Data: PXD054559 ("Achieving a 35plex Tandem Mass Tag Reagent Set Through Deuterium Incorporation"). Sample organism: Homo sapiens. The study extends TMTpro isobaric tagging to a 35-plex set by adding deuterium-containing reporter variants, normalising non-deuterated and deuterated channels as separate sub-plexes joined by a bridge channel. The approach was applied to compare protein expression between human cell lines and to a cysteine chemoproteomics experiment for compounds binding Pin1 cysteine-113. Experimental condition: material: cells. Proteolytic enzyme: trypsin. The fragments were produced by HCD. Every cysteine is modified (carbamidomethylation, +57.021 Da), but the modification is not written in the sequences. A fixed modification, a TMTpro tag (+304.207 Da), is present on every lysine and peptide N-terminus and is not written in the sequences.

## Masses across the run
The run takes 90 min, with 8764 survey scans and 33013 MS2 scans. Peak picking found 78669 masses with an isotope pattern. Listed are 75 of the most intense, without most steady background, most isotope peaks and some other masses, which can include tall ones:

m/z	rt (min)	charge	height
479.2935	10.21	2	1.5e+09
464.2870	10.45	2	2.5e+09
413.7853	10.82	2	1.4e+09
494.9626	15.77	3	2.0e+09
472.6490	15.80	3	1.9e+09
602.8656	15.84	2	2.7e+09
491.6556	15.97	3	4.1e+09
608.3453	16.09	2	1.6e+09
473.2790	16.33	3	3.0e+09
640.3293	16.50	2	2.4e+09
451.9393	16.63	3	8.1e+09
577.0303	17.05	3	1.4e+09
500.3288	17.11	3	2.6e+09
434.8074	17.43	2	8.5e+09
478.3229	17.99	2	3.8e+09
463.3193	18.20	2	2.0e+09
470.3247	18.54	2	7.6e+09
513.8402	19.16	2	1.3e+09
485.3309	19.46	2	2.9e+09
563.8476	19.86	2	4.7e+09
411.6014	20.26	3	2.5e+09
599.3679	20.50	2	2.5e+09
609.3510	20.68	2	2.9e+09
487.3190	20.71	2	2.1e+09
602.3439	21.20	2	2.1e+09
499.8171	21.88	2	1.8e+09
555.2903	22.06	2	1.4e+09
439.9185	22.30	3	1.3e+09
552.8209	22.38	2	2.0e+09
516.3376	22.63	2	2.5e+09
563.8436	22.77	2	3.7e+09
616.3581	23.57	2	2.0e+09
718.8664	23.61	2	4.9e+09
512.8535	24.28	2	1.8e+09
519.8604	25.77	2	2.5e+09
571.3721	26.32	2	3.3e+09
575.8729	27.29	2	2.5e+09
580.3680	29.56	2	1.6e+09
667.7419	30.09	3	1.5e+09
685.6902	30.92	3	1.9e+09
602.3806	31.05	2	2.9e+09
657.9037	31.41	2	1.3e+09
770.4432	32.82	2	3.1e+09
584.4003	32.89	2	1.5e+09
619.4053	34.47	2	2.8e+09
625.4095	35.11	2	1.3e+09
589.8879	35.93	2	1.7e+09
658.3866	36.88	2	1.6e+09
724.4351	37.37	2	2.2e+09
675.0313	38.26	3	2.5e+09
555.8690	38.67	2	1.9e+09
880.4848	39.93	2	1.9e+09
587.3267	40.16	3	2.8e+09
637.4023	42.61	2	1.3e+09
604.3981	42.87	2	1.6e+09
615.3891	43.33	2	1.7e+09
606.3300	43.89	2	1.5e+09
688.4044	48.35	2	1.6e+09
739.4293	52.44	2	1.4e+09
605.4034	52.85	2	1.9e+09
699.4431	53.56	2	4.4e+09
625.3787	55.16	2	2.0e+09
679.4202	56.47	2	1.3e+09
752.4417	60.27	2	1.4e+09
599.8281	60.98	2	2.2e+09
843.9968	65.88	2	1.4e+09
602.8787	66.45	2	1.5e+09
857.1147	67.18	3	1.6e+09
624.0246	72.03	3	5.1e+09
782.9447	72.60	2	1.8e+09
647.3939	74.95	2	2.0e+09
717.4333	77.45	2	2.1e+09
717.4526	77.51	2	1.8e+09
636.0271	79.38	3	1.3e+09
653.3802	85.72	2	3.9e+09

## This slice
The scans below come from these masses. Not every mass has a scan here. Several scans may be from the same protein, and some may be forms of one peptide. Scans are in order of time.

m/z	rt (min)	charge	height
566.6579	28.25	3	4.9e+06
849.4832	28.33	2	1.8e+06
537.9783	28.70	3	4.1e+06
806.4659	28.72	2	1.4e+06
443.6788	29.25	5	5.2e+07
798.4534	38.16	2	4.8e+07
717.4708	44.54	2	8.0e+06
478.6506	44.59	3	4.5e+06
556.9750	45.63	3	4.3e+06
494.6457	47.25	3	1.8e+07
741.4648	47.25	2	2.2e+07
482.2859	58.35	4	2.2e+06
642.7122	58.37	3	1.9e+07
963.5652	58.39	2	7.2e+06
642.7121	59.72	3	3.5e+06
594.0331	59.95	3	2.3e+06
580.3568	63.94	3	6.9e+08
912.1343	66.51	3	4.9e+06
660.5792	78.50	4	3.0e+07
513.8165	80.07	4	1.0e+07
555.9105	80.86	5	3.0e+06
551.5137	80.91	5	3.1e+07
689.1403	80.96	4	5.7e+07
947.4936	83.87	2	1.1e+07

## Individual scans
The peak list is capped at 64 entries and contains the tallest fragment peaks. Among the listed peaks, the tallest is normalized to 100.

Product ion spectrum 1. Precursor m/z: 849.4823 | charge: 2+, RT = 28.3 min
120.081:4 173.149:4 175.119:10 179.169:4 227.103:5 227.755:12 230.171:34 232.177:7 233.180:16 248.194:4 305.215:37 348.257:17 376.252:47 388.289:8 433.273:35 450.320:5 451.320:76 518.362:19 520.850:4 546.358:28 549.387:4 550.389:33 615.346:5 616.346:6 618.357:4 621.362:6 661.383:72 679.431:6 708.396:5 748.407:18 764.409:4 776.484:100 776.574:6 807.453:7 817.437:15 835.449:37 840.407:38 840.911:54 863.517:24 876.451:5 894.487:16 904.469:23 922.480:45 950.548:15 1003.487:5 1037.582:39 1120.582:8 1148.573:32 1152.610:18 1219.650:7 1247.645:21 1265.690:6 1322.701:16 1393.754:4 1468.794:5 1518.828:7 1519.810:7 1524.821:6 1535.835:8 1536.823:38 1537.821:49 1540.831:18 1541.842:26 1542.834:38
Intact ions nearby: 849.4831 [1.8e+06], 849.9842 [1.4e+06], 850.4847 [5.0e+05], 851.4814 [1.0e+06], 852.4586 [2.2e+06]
Ions assigned: 451.320 is y1 +K, 550.389 is y2 +V, 679.431 is y3 +E, 776.484 is y4 +P, 863.517 is y5 +S, 950.548 is y6 +S, 1037.582 is y7 +S, 1152.610 is y8 +D, 1265.690 is y9 +I, 1322.701 is y10 +G, 376.252 is b1 +A, 433.273 is b2 +G, 546.358 is b3 +I, 661.383 is b4 +D, 835.449 is b6 +SS, 922.480 is b7 +S, 1148.573 is b9 +PE, 1247.645 is b10 +V, 817.437 is b6-H2O, 904.469 is b7-H2O, 348.257 is a1, 518.362 is a3, 807.453 is a6, 894.487 is a7, 1120.582 is a9, 1219.650 is a10, 227.103 is int PE, 305.215 is whole tag
Ranking:
* AGIDSSSPEVK - very high, 99%
From: Poly(rC)-binding protein 1 (PCBP1, Q15365)

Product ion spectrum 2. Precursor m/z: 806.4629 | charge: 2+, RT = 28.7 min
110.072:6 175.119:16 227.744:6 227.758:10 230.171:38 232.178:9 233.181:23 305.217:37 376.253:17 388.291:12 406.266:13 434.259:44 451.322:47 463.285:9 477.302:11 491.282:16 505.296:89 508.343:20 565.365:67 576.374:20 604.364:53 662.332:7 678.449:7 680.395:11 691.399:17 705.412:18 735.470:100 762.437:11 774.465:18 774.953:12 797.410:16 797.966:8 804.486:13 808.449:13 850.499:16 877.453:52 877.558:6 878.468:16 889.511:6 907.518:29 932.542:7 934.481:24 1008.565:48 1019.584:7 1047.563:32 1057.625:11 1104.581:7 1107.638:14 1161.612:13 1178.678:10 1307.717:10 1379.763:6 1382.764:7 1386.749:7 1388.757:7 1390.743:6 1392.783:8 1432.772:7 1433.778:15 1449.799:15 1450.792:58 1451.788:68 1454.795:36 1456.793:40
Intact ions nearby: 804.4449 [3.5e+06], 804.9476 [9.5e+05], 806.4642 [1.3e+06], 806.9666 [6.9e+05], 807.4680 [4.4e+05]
Ions assigned: 451.322 is y1 +K, 508.343 is y2 +G, 565.365 is y3 +G, 678.449 is y4 +I, 735.470 is y5 +G, 850.499 is y6 +N[Deamidated], 907.518 is y7 +G, 1008.565 is y8 +T, 1107.638 is y9 +V, 1178.678 is y10 +A, 434.259 is b1 +E, 505.296 is b2 +A, 604.364 is b3 +V, 705.412 is b4 +T, 762.437 is b5 +G, 877.453 is b6 +N[Deamidated], 934.481 is b7 +G, 1047.563 is b8 +I, 1104.581 is b9 +G, 1161.612 is b10 +G, 406.266 is a1, 477.302 is a2, 576.374 is a3, 305.217 is whole tag
Ranking:
* EAVTGN[Deamidated]GIGGK - very high, 99%
From: E3 SUMO-protein ligase CBX4 (CBX4, O00257)

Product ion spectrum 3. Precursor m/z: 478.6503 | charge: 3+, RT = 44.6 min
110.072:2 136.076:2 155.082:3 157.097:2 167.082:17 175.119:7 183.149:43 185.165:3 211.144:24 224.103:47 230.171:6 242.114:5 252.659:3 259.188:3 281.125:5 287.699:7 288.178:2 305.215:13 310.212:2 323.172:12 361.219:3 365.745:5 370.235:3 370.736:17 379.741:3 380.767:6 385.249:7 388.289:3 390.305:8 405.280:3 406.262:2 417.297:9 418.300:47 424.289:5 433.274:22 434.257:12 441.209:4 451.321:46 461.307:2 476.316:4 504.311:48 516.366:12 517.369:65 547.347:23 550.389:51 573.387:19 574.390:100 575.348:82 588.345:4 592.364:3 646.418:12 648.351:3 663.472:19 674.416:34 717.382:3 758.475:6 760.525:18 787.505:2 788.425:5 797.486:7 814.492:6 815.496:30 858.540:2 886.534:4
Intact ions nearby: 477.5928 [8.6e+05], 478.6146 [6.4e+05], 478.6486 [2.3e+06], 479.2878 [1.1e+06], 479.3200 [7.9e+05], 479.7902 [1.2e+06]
Ions assigned: 451.321 is y1 +K, 550.389 is y2 +V, 663.472 is y3 +L, 760.525 is y4 +P, 380.767 is y4++, 433.274 is b1 +Q, 504.311 is b2 +A, 575.348 is b3 +A, 674.416 is b4 +V, 405.280 is a1, 476.316 is a2, 646.418 is a4, 310.212 is int VPL, 305.215 is whole tag
Ranking:
* QAAVPLVK - very high, 99%
From: Genetic suppressor element 1 (GSE1, Q14687)

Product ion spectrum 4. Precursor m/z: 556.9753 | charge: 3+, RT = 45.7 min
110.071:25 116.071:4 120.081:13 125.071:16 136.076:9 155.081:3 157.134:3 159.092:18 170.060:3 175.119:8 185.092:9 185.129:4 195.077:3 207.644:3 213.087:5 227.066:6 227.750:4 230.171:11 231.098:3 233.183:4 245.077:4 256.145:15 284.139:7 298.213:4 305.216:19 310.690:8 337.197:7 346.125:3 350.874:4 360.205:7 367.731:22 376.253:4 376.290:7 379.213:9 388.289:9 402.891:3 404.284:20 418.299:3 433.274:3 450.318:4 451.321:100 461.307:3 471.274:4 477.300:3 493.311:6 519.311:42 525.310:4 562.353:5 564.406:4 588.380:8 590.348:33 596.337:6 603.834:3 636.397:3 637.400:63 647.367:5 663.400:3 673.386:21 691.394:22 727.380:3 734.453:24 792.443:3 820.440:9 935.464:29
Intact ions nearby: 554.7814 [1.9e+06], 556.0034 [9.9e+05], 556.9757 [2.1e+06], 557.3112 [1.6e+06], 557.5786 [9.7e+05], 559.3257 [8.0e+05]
Ions assigned: nothing assigned
Ranking: unassigned

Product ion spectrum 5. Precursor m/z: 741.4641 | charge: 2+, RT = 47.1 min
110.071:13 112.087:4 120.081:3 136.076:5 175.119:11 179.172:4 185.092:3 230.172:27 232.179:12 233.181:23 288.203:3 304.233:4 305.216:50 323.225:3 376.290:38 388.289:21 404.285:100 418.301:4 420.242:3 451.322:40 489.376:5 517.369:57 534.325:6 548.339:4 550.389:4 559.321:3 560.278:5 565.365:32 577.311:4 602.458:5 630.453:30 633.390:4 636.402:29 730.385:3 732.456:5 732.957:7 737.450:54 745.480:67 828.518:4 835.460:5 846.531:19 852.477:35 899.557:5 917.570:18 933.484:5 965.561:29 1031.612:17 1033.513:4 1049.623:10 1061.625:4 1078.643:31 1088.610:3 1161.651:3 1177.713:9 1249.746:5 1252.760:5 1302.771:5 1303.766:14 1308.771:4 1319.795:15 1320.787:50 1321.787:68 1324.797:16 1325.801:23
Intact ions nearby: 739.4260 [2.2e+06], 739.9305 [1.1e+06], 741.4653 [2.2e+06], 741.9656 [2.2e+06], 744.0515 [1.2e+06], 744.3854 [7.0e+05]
Ions assigned: 451.322 is y1 +K, 565.365 is y2 +N, 636.402 is y3 +A, 737.450 is y4 +T, 852.477 is y5 +D, 965.561 is y6 +L, 1078.643 is y7 +L, 404.285 is b1 +V, 517.369 is b2 +L, 630.453 is b3 +L, 745.480 is b4 +D, 846.531 is b5 +T, 917.570 is b6 +A, 1031.612 is b7 +N, 548.339 is y2-NH3, 1061.625 is y7-NH3, 828.518 is b5-H2O, 899.557 is b6-H2O, 376.290 is a1, 489.376 is a2, 602.458 is a3, 732.456 is p-H2O++, 732.957 is p-NH3++, 305.216 is whole tag
Ranking:
* VLLDTANK - very high, 99%
From: Asparagine synthetase [glutamine-hydrolyzing] (ASNS, P08243)

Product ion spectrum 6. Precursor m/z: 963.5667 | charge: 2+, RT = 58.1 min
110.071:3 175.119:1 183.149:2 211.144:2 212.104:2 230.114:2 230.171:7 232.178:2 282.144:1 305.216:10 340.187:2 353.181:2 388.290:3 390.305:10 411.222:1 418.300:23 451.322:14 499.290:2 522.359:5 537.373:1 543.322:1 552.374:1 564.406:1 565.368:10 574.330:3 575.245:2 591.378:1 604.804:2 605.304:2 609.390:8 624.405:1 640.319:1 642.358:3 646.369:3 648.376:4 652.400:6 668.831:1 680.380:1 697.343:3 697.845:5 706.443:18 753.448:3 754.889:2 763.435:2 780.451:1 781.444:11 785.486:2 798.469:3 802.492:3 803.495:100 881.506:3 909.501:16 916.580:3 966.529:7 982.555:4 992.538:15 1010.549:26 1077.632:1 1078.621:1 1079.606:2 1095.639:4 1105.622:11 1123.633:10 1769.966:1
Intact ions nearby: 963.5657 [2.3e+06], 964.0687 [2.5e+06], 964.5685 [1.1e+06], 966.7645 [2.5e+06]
Ions assigned: 451.322 is y1 +K, 522.359 is y2 +A, 609.390 is y3 +S, 706.443 is y4 +P, 803.495 is y5 +P, 916.580 is y6 +I, 418.300 is b1 +I, 565.368 is b2 +F, 652.400 is b3 +S, 781.444 is b4 +E, 909.501 is b5 +Q, 1010.549 is b6 +T, 1123.633 is b7 +I, 591.378 is y3-H2O, 785.486 is y5-H2O, 763.435 is b4-H2O, 992.538 is b6-H2O, 1105.622 is b7-H2O, 390.305 is a1, 537.373 is a2, 624.405 is a3, 753.448 is a4, 881.506 is a5, 982.555 is a6, 1095.639 is a7, 183.149 is int IP-CO, 211.144 is int IP, 212.104 is int QT-H2O, 230.114 is int QT, 282.144 is int PPS, 353.181 is int PPSA, 305.216 is whole tag
Ranking:
* IFSEQTIPPSAK - very high, 99%
From: Isocitrate dehydrogenase [NAD] subunit gamma, mitochondrial (IDH3G, P51553)

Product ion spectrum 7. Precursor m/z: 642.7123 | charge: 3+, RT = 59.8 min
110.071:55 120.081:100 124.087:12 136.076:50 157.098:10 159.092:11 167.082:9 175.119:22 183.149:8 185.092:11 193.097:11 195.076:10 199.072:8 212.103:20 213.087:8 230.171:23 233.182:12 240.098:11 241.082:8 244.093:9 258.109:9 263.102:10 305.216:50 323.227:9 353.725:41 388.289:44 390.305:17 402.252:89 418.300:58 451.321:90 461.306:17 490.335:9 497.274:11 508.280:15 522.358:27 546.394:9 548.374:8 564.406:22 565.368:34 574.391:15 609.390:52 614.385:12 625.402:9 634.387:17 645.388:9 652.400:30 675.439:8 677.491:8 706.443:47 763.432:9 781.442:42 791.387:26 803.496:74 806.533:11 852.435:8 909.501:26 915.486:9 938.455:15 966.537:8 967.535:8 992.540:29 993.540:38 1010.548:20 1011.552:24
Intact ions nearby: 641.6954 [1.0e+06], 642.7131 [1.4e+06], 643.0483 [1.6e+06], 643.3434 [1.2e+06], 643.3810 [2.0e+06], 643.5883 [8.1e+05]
The same neutral mass as scan 6, at another charge, but 2 min later. Shared peaks include that scan's b4, b5, b6, y1, y2, y3, y4 and y5.
Ions assigned: 451.321 is y1 +K, 522.358 is y2 +A, 609.390 is y3 +S, 706.443 is y4 +P, 353.725 is y4++, 803.496 is y5 +P, 402.252 is y5++, 418.300 is b1 +I, 565.368 is b2 +F, 652.400 is b3 +S, 781.442 is b4 +E, 909.501 is b5 +Q, 1010.548 is b6 +T, 634.387 is b3-H2O, 763.432 is b4-H2O, 992.540 is b6-H2O, 390.305 is a1, 157.098 is int PS-CO, 167.082 is int PS-H2O, 185.092 is int PS, 240.098 is int EQ-H2O, 258.109 is int EQ, 120.081 is immonium F, 305.216 is whole tag, 1011.552 is b6 M+1
Ranking:
* IFSEQTIPPSAK - very high, 99%
From: Isocitrate dehydrogenase [NAD] subunit gamma, mitochondrial (IDH3G, P51553)

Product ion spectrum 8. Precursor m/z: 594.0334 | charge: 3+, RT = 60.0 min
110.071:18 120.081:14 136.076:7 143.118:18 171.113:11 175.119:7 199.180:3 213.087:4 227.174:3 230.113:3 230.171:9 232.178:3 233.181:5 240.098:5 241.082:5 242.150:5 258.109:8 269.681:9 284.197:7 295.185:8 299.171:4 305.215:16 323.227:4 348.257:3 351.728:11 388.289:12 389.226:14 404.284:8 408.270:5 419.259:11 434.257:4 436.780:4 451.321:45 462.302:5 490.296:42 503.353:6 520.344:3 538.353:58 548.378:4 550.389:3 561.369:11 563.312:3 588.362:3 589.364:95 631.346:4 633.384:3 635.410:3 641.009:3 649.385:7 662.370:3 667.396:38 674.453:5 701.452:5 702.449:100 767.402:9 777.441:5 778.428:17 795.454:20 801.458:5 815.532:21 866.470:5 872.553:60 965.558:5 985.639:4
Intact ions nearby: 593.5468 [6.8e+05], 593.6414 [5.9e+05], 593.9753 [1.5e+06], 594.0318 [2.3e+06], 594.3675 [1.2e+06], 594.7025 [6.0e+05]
Ions assigned: 451.321 is y1 +K, 538.353 is y2 +S, 269.681 is y2++, 667.396 is y3 +E, 795.454 is y4 +Q, 965.558 is y6 +GI, 419.259 is b1 +N, 490.296 is b2 +A, 589.364 is b3 +V, 702.449 is b4 +L, 815.532 is b5 +L, 872.553 is b6 +G, 985.639 is b7 +I, 520.344 is y2-H2O, 649.385 is y3-H2O, 777.441 is y4-H2O, 778.428 is y4-NH3, 389.226 is y4-H2O++, 462.302 is a2, 561.369 is a3, 674.453 is a4, 588.362 is p-NH3+++, 143.118 is int AV-CO, 171.113 is int AV, 199.180 is int LL-CO, 227.174 is int LL, 230.113 is int QE-CO, 240.098 is int QE-H2O, 242.150 is int IQ, 258.109 is int QE, 284.197 is int AVL, 299.171 is int GIQ, 305.215 is whole tag
Ranking:
* NAVLLGIQESK - very high, 99%
From: Small ribosomal subunit protein bS1m (MRPS28, Q9Y2Q9)

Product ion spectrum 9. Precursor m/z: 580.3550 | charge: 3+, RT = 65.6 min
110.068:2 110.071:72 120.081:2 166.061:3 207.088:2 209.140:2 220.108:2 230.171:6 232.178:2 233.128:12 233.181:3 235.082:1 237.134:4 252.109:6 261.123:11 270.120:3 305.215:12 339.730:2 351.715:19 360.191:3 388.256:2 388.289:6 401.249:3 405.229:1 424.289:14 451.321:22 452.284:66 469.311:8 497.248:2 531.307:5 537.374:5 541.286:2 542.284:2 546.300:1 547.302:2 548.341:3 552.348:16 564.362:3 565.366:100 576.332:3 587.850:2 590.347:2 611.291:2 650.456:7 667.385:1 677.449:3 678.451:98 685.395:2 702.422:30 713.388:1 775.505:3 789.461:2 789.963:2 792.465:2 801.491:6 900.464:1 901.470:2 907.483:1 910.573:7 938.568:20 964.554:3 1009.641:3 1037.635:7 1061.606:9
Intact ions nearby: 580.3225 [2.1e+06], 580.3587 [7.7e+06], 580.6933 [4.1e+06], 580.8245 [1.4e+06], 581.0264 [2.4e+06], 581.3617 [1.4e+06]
Ions assigned: 451.321 is y1 +K, 702.422 is y3 +HN, 351.715 is y3++, 801.491 is y4 +V, 401.249 is y4++, 964.554 is y5 +Y, 1061.606 is y6 +P, 531.307 is y6++, 452.284 is b1 +F, 565.366 is b2 +L, 678.451 is b3 +L, 775.505 is b4 +P, 938.568 is b5 +Y, 1037.635 is b6 +V, 587.850 is b7++ +H, 548.341 is y2-NH3, 685.395 is y3-NH3, 424.289 is a1, 537.374 is a2, 650.456 is a3, 910.573 is a5, 1009.641 is a6, 209.140 is int VH-CO, 233.128 is int PY-CO, 237.134 is int VH, 252.109 is int HN, 261.123 is int PY, 360.191 is int PYV, 497.248 is int PYVH, 611.291 is int PYVHN, 110.071 is immonium H, 120.081 is immonium F, 305.215 is whole tag
Ranking:
* FLLPYVHNK - very high, 99%
From: Protein prenyltransferase alpha subunit repeat-containing protein 1 (PTAR1, Q7Z6K3)

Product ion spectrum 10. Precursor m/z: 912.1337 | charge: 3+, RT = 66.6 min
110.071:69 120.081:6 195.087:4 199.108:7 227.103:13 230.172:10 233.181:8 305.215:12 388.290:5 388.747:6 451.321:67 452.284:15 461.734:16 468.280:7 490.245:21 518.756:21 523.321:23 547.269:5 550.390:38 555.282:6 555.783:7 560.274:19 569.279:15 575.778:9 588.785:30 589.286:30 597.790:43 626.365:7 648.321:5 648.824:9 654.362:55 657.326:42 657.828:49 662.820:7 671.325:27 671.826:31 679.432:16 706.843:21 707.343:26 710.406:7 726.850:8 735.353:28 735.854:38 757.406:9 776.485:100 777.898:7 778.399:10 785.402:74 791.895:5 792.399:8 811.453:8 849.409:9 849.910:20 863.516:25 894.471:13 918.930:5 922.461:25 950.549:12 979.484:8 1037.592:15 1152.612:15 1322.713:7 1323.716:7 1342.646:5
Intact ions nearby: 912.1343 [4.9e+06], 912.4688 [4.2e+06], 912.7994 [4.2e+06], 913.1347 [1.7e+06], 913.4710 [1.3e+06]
Compared with scan 1, this peptide measures about 1036.43 Da heavier. Recurring here: scan 1's y1, y2, y3, y4, y5, y6, y8 and y10.
Ions assigned: 451.321 is y1 +K, 550.390 is y2 +V, 679.432 is y3 +E, 776.485 is y4 +P, 388.747 is y4++, 863.516 is y5 +S, 950.549 is y6 +S, 1152.612 is y8 +DS, 1322.713 is y10 +GI, 452.284 is b1 +F, 523.321 is b2 +A, 654.362 is b3 +M, 785.402 is b4 +M, 922.461 is b5 +H, 461.734 is b5++, 979.484 is b6 +G, 490.245 is b6++, 518.756 is b7++ +G, 569.279 is b8++ +T, 597.790 is b9++ +G, 671.325 is b10++ +F, 706.843 is b11++ +A, 735.353 is b12++ +G, 791.895 is b13++ +I, 849.409 is b14++ +D, 560.274 is b8-H2O++, 588.785 is b9-H2O++, 626.365 is a3, 757.406 is a4, 894.471 is a5, 195.087 is int HG, 199.108 is int PE-CO, 227.103 is int PE, 110.071 is immonium H, 120.081 is immonium F, 305.215 is whole tag, 589.286 is b9-H2O++ M+1, 671.826 is b10++ M+1, 707.343 is b11++ M+1, 735.854 is b12++ M+1, 792.399 is b13++ M+1, 1323.716 is y10 M+1
Ranking:
* FAMMHGGTGFAGIDSSSPEVK - very high, 99%
From: Poly(rC)-binding protein 1 (PCBP1, Q15365)

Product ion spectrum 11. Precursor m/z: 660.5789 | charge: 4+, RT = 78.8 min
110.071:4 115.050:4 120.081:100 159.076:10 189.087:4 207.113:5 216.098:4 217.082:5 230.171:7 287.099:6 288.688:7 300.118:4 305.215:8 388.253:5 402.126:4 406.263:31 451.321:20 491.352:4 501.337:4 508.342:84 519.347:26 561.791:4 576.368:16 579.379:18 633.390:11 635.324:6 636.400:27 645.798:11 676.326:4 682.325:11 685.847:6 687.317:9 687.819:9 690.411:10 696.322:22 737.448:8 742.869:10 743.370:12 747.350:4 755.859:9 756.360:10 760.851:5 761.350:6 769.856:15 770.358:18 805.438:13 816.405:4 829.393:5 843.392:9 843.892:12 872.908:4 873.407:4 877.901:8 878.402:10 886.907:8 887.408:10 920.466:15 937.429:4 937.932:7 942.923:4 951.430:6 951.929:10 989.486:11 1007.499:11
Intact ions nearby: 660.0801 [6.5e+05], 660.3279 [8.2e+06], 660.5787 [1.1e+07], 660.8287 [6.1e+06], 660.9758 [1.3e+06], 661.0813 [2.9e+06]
Ions assigned: nothing assigned
Ranking: no peptide assigned

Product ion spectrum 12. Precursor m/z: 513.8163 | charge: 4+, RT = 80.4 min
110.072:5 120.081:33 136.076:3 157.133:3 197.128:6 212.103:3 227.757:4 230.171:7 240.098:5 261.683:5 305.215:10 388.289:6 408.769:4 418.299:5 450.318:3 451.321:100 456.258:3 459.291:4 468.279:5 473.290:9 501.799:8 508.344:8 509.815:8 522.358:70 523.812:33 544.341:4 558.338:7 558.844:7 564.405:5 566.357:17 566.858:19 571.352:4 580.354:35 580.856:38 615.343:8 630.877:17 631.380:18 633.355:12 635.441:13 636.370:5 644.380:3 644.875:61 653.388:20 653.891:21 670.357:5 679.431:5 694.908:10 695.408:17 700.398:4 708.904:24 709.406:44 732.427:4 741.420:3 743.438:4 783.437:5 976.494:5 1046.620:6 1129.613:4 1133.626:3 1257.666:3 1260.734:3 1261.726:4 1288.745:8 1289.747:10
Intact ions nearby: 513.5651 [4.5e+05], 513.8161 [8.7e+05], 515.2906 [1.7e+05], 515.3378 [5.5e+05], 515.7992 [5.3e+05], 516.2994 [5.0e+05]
Ions assigned: 451.321 is y1 +K, 522.358 is y2 +A, 261.683 is y2++, 635.441 is y3 +L, 418.299 is b1 +I, 408.769 is b4++ +RLE, 473.290 is b5++ +E, 1046.620 is b6 +T, 523.812 is b6++, 580.354 is b7++ +L, 1288.745 is b8 +E, 644.875 is b8++, 708.904 is b9++ +Q, 571.352 is b7-H2O++, 636.370 is b8-NH3++, 700.398 is b9-NH3++, 305.215 is whole tag, 580.856 is b7++ M+1, 709.406 is b9++ M+1, 1289.747 is b8 M+1
Ranking:
* IRLEETLEQLAK at M+1 - very high, 99%
From: Oxysterol-binding protein 1 (OSBP, P22059)

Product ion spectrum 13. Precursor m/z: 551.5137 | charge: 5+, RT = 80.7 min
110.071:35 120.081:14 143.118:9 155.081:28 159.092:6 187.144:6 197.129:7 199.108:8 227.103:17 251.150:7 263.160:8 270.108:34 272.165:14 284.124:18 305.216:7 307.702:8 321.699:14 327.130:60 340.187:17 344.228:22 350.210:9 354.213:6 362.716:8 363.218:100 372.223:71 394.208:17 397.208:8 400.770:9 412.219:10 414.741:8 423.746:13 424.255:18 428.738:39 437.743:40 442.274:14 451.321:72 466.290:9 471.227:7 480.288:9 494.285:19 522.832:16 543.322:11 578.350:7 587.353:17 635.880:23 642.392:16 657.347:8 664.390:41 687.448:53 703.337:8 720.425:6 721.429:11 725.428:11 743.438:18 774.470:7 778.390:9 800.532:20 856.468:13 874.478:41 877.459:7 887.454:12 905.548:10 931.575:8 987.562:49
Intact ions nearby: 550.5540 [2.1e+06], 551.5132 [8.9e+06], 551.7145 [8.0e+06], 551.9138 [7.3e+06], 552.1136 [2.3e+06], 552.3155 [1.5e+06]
Ions assigned: 451.321 is y1 +K, 687.448 is y3 +HV, 344.228 is y3++, 800.532 is y4 +L, 400.770 is y4++, 931.575 is y5 +M, 466.290 is y5++, 522.832 is y6++ +L, 587.353 is y7++ +E, 635.880 is y8++ +P, 424.255 is y8+++, 664.390 is y9++ +G, 442.274 is b1 +H, 543.322 is b2 +T, 272.165 is b2++, 642.392 is b3 +V, 321.699 is b3++, 743.438 is b4 +T, 372.223 is b4++, 874.478 is b5 +M, 437.743 is b5++, 987.562 is b6 +I, 494.285 is b6++, 657.347 is b10++, 578.350 is y7-H2O++, 263.160 is b2-H2O++, 725.428 is b4-H2O, 363.218 is b4-H2O++, 856.468 is b5-H2O, 428.738 is b5-H2O++, 155.081 is int PG, 199.108 is int PE-CO, 227.103 is int PE, 251.150 is int LH, 270.108 is int PGD, 284.124 is int GPE, 327.130 is int PGDG, 340.187 is int PEL, 397.208 is int IGPE, 471.227 is int PELM, 110.071 is immonium H, 305.216 is whole tag
Ranking:
* HTVTMIPGDGIGPELMLHVK - very high, 99%
From: Isocitrate dehydrogenase [NAD] subunit gamma, mitochondrial (IDH3G, P51553)

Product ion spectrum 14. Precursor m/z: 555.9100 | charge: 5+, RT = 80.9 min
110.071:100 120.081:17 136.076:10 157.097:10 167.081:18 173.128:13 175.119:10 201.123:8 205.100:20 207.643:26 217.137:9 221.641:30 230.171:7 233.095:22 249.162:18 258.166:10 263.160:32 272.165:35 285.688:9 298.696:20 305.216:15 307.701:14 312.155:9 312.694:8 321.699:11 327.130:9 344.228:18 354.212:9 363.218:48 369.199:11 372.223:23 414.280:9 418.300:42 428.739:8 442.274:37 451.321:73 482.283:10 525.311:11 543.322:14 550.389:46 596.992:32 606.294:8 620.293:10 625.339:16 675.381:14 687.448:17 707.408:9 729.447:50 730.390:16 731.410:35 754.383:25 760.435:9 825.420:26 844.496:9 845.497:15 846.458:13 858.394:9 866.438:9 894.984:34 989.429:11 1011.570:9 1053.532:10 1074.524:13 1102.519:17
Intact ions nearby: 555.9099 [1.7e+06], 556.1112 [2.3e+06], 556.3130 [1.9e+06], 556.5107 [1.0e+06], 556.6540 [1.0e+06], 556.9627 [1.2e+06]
Against scan 13, the neutral mass is about 21.98 Da heavier. Recurring here: scan 13's b1, b2, b2++, b3++, b4++, y1, y3 and y3++. Moved by the same mass, divided by the ion's charge: scan 13's y9++ to 675.381.
Ions assigned: 451.321 is y1 +K, 550.389 is y2 +V, 687.448 is y3 +H, 344.228 is y3++, 675.381 is y9++, 760.435 is y11++ +GI, 846.458 is y13++ +GD, 894.984 is y14++ +P, 596.992 is y14+++, 442.274 is b1 +H, 221.641 is b1++, 543.322 is b2 +T, 272.165 is b2++, 321.699 is b3++ +V, 372.223 is b4++ +T, 866.438 is b14++, 525.311 is b2-H2O, 263.160 is b2-H2O++, 312.694 is b3-H2O++, 363.218 is b4-H2O++, 428.739 is b5-H2O++, 414.280 is a1, 173.128 is int TV-CO, 201.123 is int TV, 205.100 is int TM-CO, 233.095 is int TM, 327.130 is int PGDG, 606.294 is int PE[Cation:Na]LML, 110.071 is immonium H, 305.216 is whole tag
Ranking:
* HTVTMIPGDGIGPELMLHVK + a sodium ion in place of a proton (+21.982 Da) (site open) - high, 90%
From: Isocitrate dehydrogenase [NAD] subunit gamma, mitochondrial (IDH3G, P51553)

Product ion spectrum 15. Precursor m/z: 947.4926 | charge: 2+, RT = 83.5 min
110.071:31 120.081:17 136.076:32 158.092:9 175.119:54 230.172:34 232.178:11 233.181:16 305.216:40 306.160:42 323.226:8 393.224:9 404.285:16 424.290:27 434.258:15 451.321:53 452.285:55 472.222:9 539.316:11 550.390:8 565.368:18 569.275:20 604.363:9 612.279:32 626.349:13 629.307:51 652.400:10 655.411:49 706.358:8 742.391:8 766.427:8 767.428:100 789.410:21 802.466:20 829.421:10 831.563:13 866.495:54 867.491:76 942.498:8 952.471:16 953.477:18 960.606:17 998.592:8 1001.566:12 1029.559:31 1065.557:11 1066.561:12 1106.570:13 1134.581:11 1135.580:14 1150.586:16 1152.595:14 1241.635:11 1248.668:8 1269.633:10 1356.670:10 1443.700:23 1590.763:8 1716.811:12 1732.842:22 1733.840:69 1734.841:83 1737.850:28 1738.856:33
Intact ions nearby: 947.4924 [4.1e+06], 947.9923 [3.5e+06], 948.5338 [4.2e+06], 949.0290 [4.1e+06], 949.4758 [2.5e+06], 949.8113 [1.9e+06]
Ions assigned: 175.119 is y1 +R, 306.160 is y2 +M, 629.307 is y5 +PPE, 742.391 is y6 +L, 829.421 is y7 +S, 942.498 is y8 +L, 452.285 is b1 +F, 539.316 is b2 +S, 626.349 is b3 +S, 789.410 is b4 +Y, 952.471 is b5 +Y, 1065.557 is b6 +L, 1152.595 is b7 +S, 158.092 is y1-NH3, 612.279 is y5-NH3, 1134.581 is b7-H2O, 424.290 is a1, 120.081 is immonium F, 136.076 is immonium Y, 305.216 is whole tag, 953.477 is b5 M+1, 1066.561 is b6 M+1, 1135.580 is b7-H2O M+1
Ranking:
* FSSYYLSLPPEMR - very high, 99%
From: Asparagine synthetase [glutamine-hydrolyzing] (ASNS, P08243)

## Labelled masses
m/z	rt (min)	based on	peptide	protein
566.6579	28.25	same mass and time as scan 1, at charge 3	AGIDSSSPEVK	PCBP1
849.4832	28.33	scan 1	AGIDSSSPEVK	PCBP1
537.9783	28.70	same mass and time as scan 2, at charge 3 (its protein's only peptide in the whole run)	EAVTGN[Deamidated]GIGGK	CBX4 (rests on one peptide)
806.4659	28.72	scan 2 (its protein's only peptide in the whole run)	EAVTGN[Deamidated]GIGGK	CBX4 (rests on one peptide)
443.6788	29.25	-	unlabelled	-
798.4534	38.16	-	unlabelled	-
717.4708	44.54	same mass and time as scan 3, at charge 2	QAAVPLVK	GSE1
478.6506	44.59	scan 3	QAAVPLVK	GSE1
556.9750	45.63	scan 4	unlabelled	-
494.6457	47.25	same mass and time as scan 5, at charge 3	VLLDTANK	ASNS
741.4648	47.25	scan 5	VLLDTANK	ASNS
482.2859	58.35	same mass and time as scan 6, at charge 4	IFSEQTIPPSAK	IDH3G
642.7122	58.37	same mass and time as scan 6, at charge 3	IFSEQTIPPSAK	IDH3G
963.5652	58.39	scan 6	IFSEQTIPPSAK	IDH3G
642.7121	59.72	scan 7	IFSEQTIPPSAK	IDH3G
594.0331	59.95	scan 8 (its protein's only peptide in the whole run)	NAVLLGIQESK	MRPS28 (rests on one peptide)
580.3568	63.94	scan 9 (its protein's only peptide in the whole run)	FLLPYVHNK	PTAR1 (rests on one peptide)
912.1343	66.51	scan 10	FAMMHGGTGFAGIDSSSPEVK	PCBP1
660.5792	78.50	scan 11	unlabelled	-
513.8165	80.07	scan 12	IRLEETLEQLAK at M+1	OSBP
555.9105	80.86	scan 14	HTVTMIPGDGIGPELMLHVK and a sodium ion in place of a proton (+21.982 Da), position not fixed by the fragments	IDH3G
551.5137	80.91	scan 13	HTVTMIPGDGIGPELMLHVK	IDH3G
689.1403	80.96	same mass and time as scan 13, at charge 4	HTVTMIPGDGIGPELMLHVK	IDH3G
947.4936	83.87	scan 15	FSSYYLSLPPEMR	ASNS

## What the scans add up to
- Scans 1 and 10: 2 peptides of Poly(rC)-binding protein 1 (PCBP1, Q15365). These scans cover residues 248-268 of its 356 residues.
- Scans 5 and 15: 2 peptides of Asparagine synthetase [glutamine-hydrolyzing] (ASNS, P08243). These scans cover residues 124-131 and 425-437 of its 561 residues.
- Scans 6, 7, 13 and 14: 2 peptides of Isocitrate dehydrogenase [NAD] subunit gamma, mitochondrial (IDH3G, P51553). These scans cover residues 39-50 and 55-74 of its 393 residues.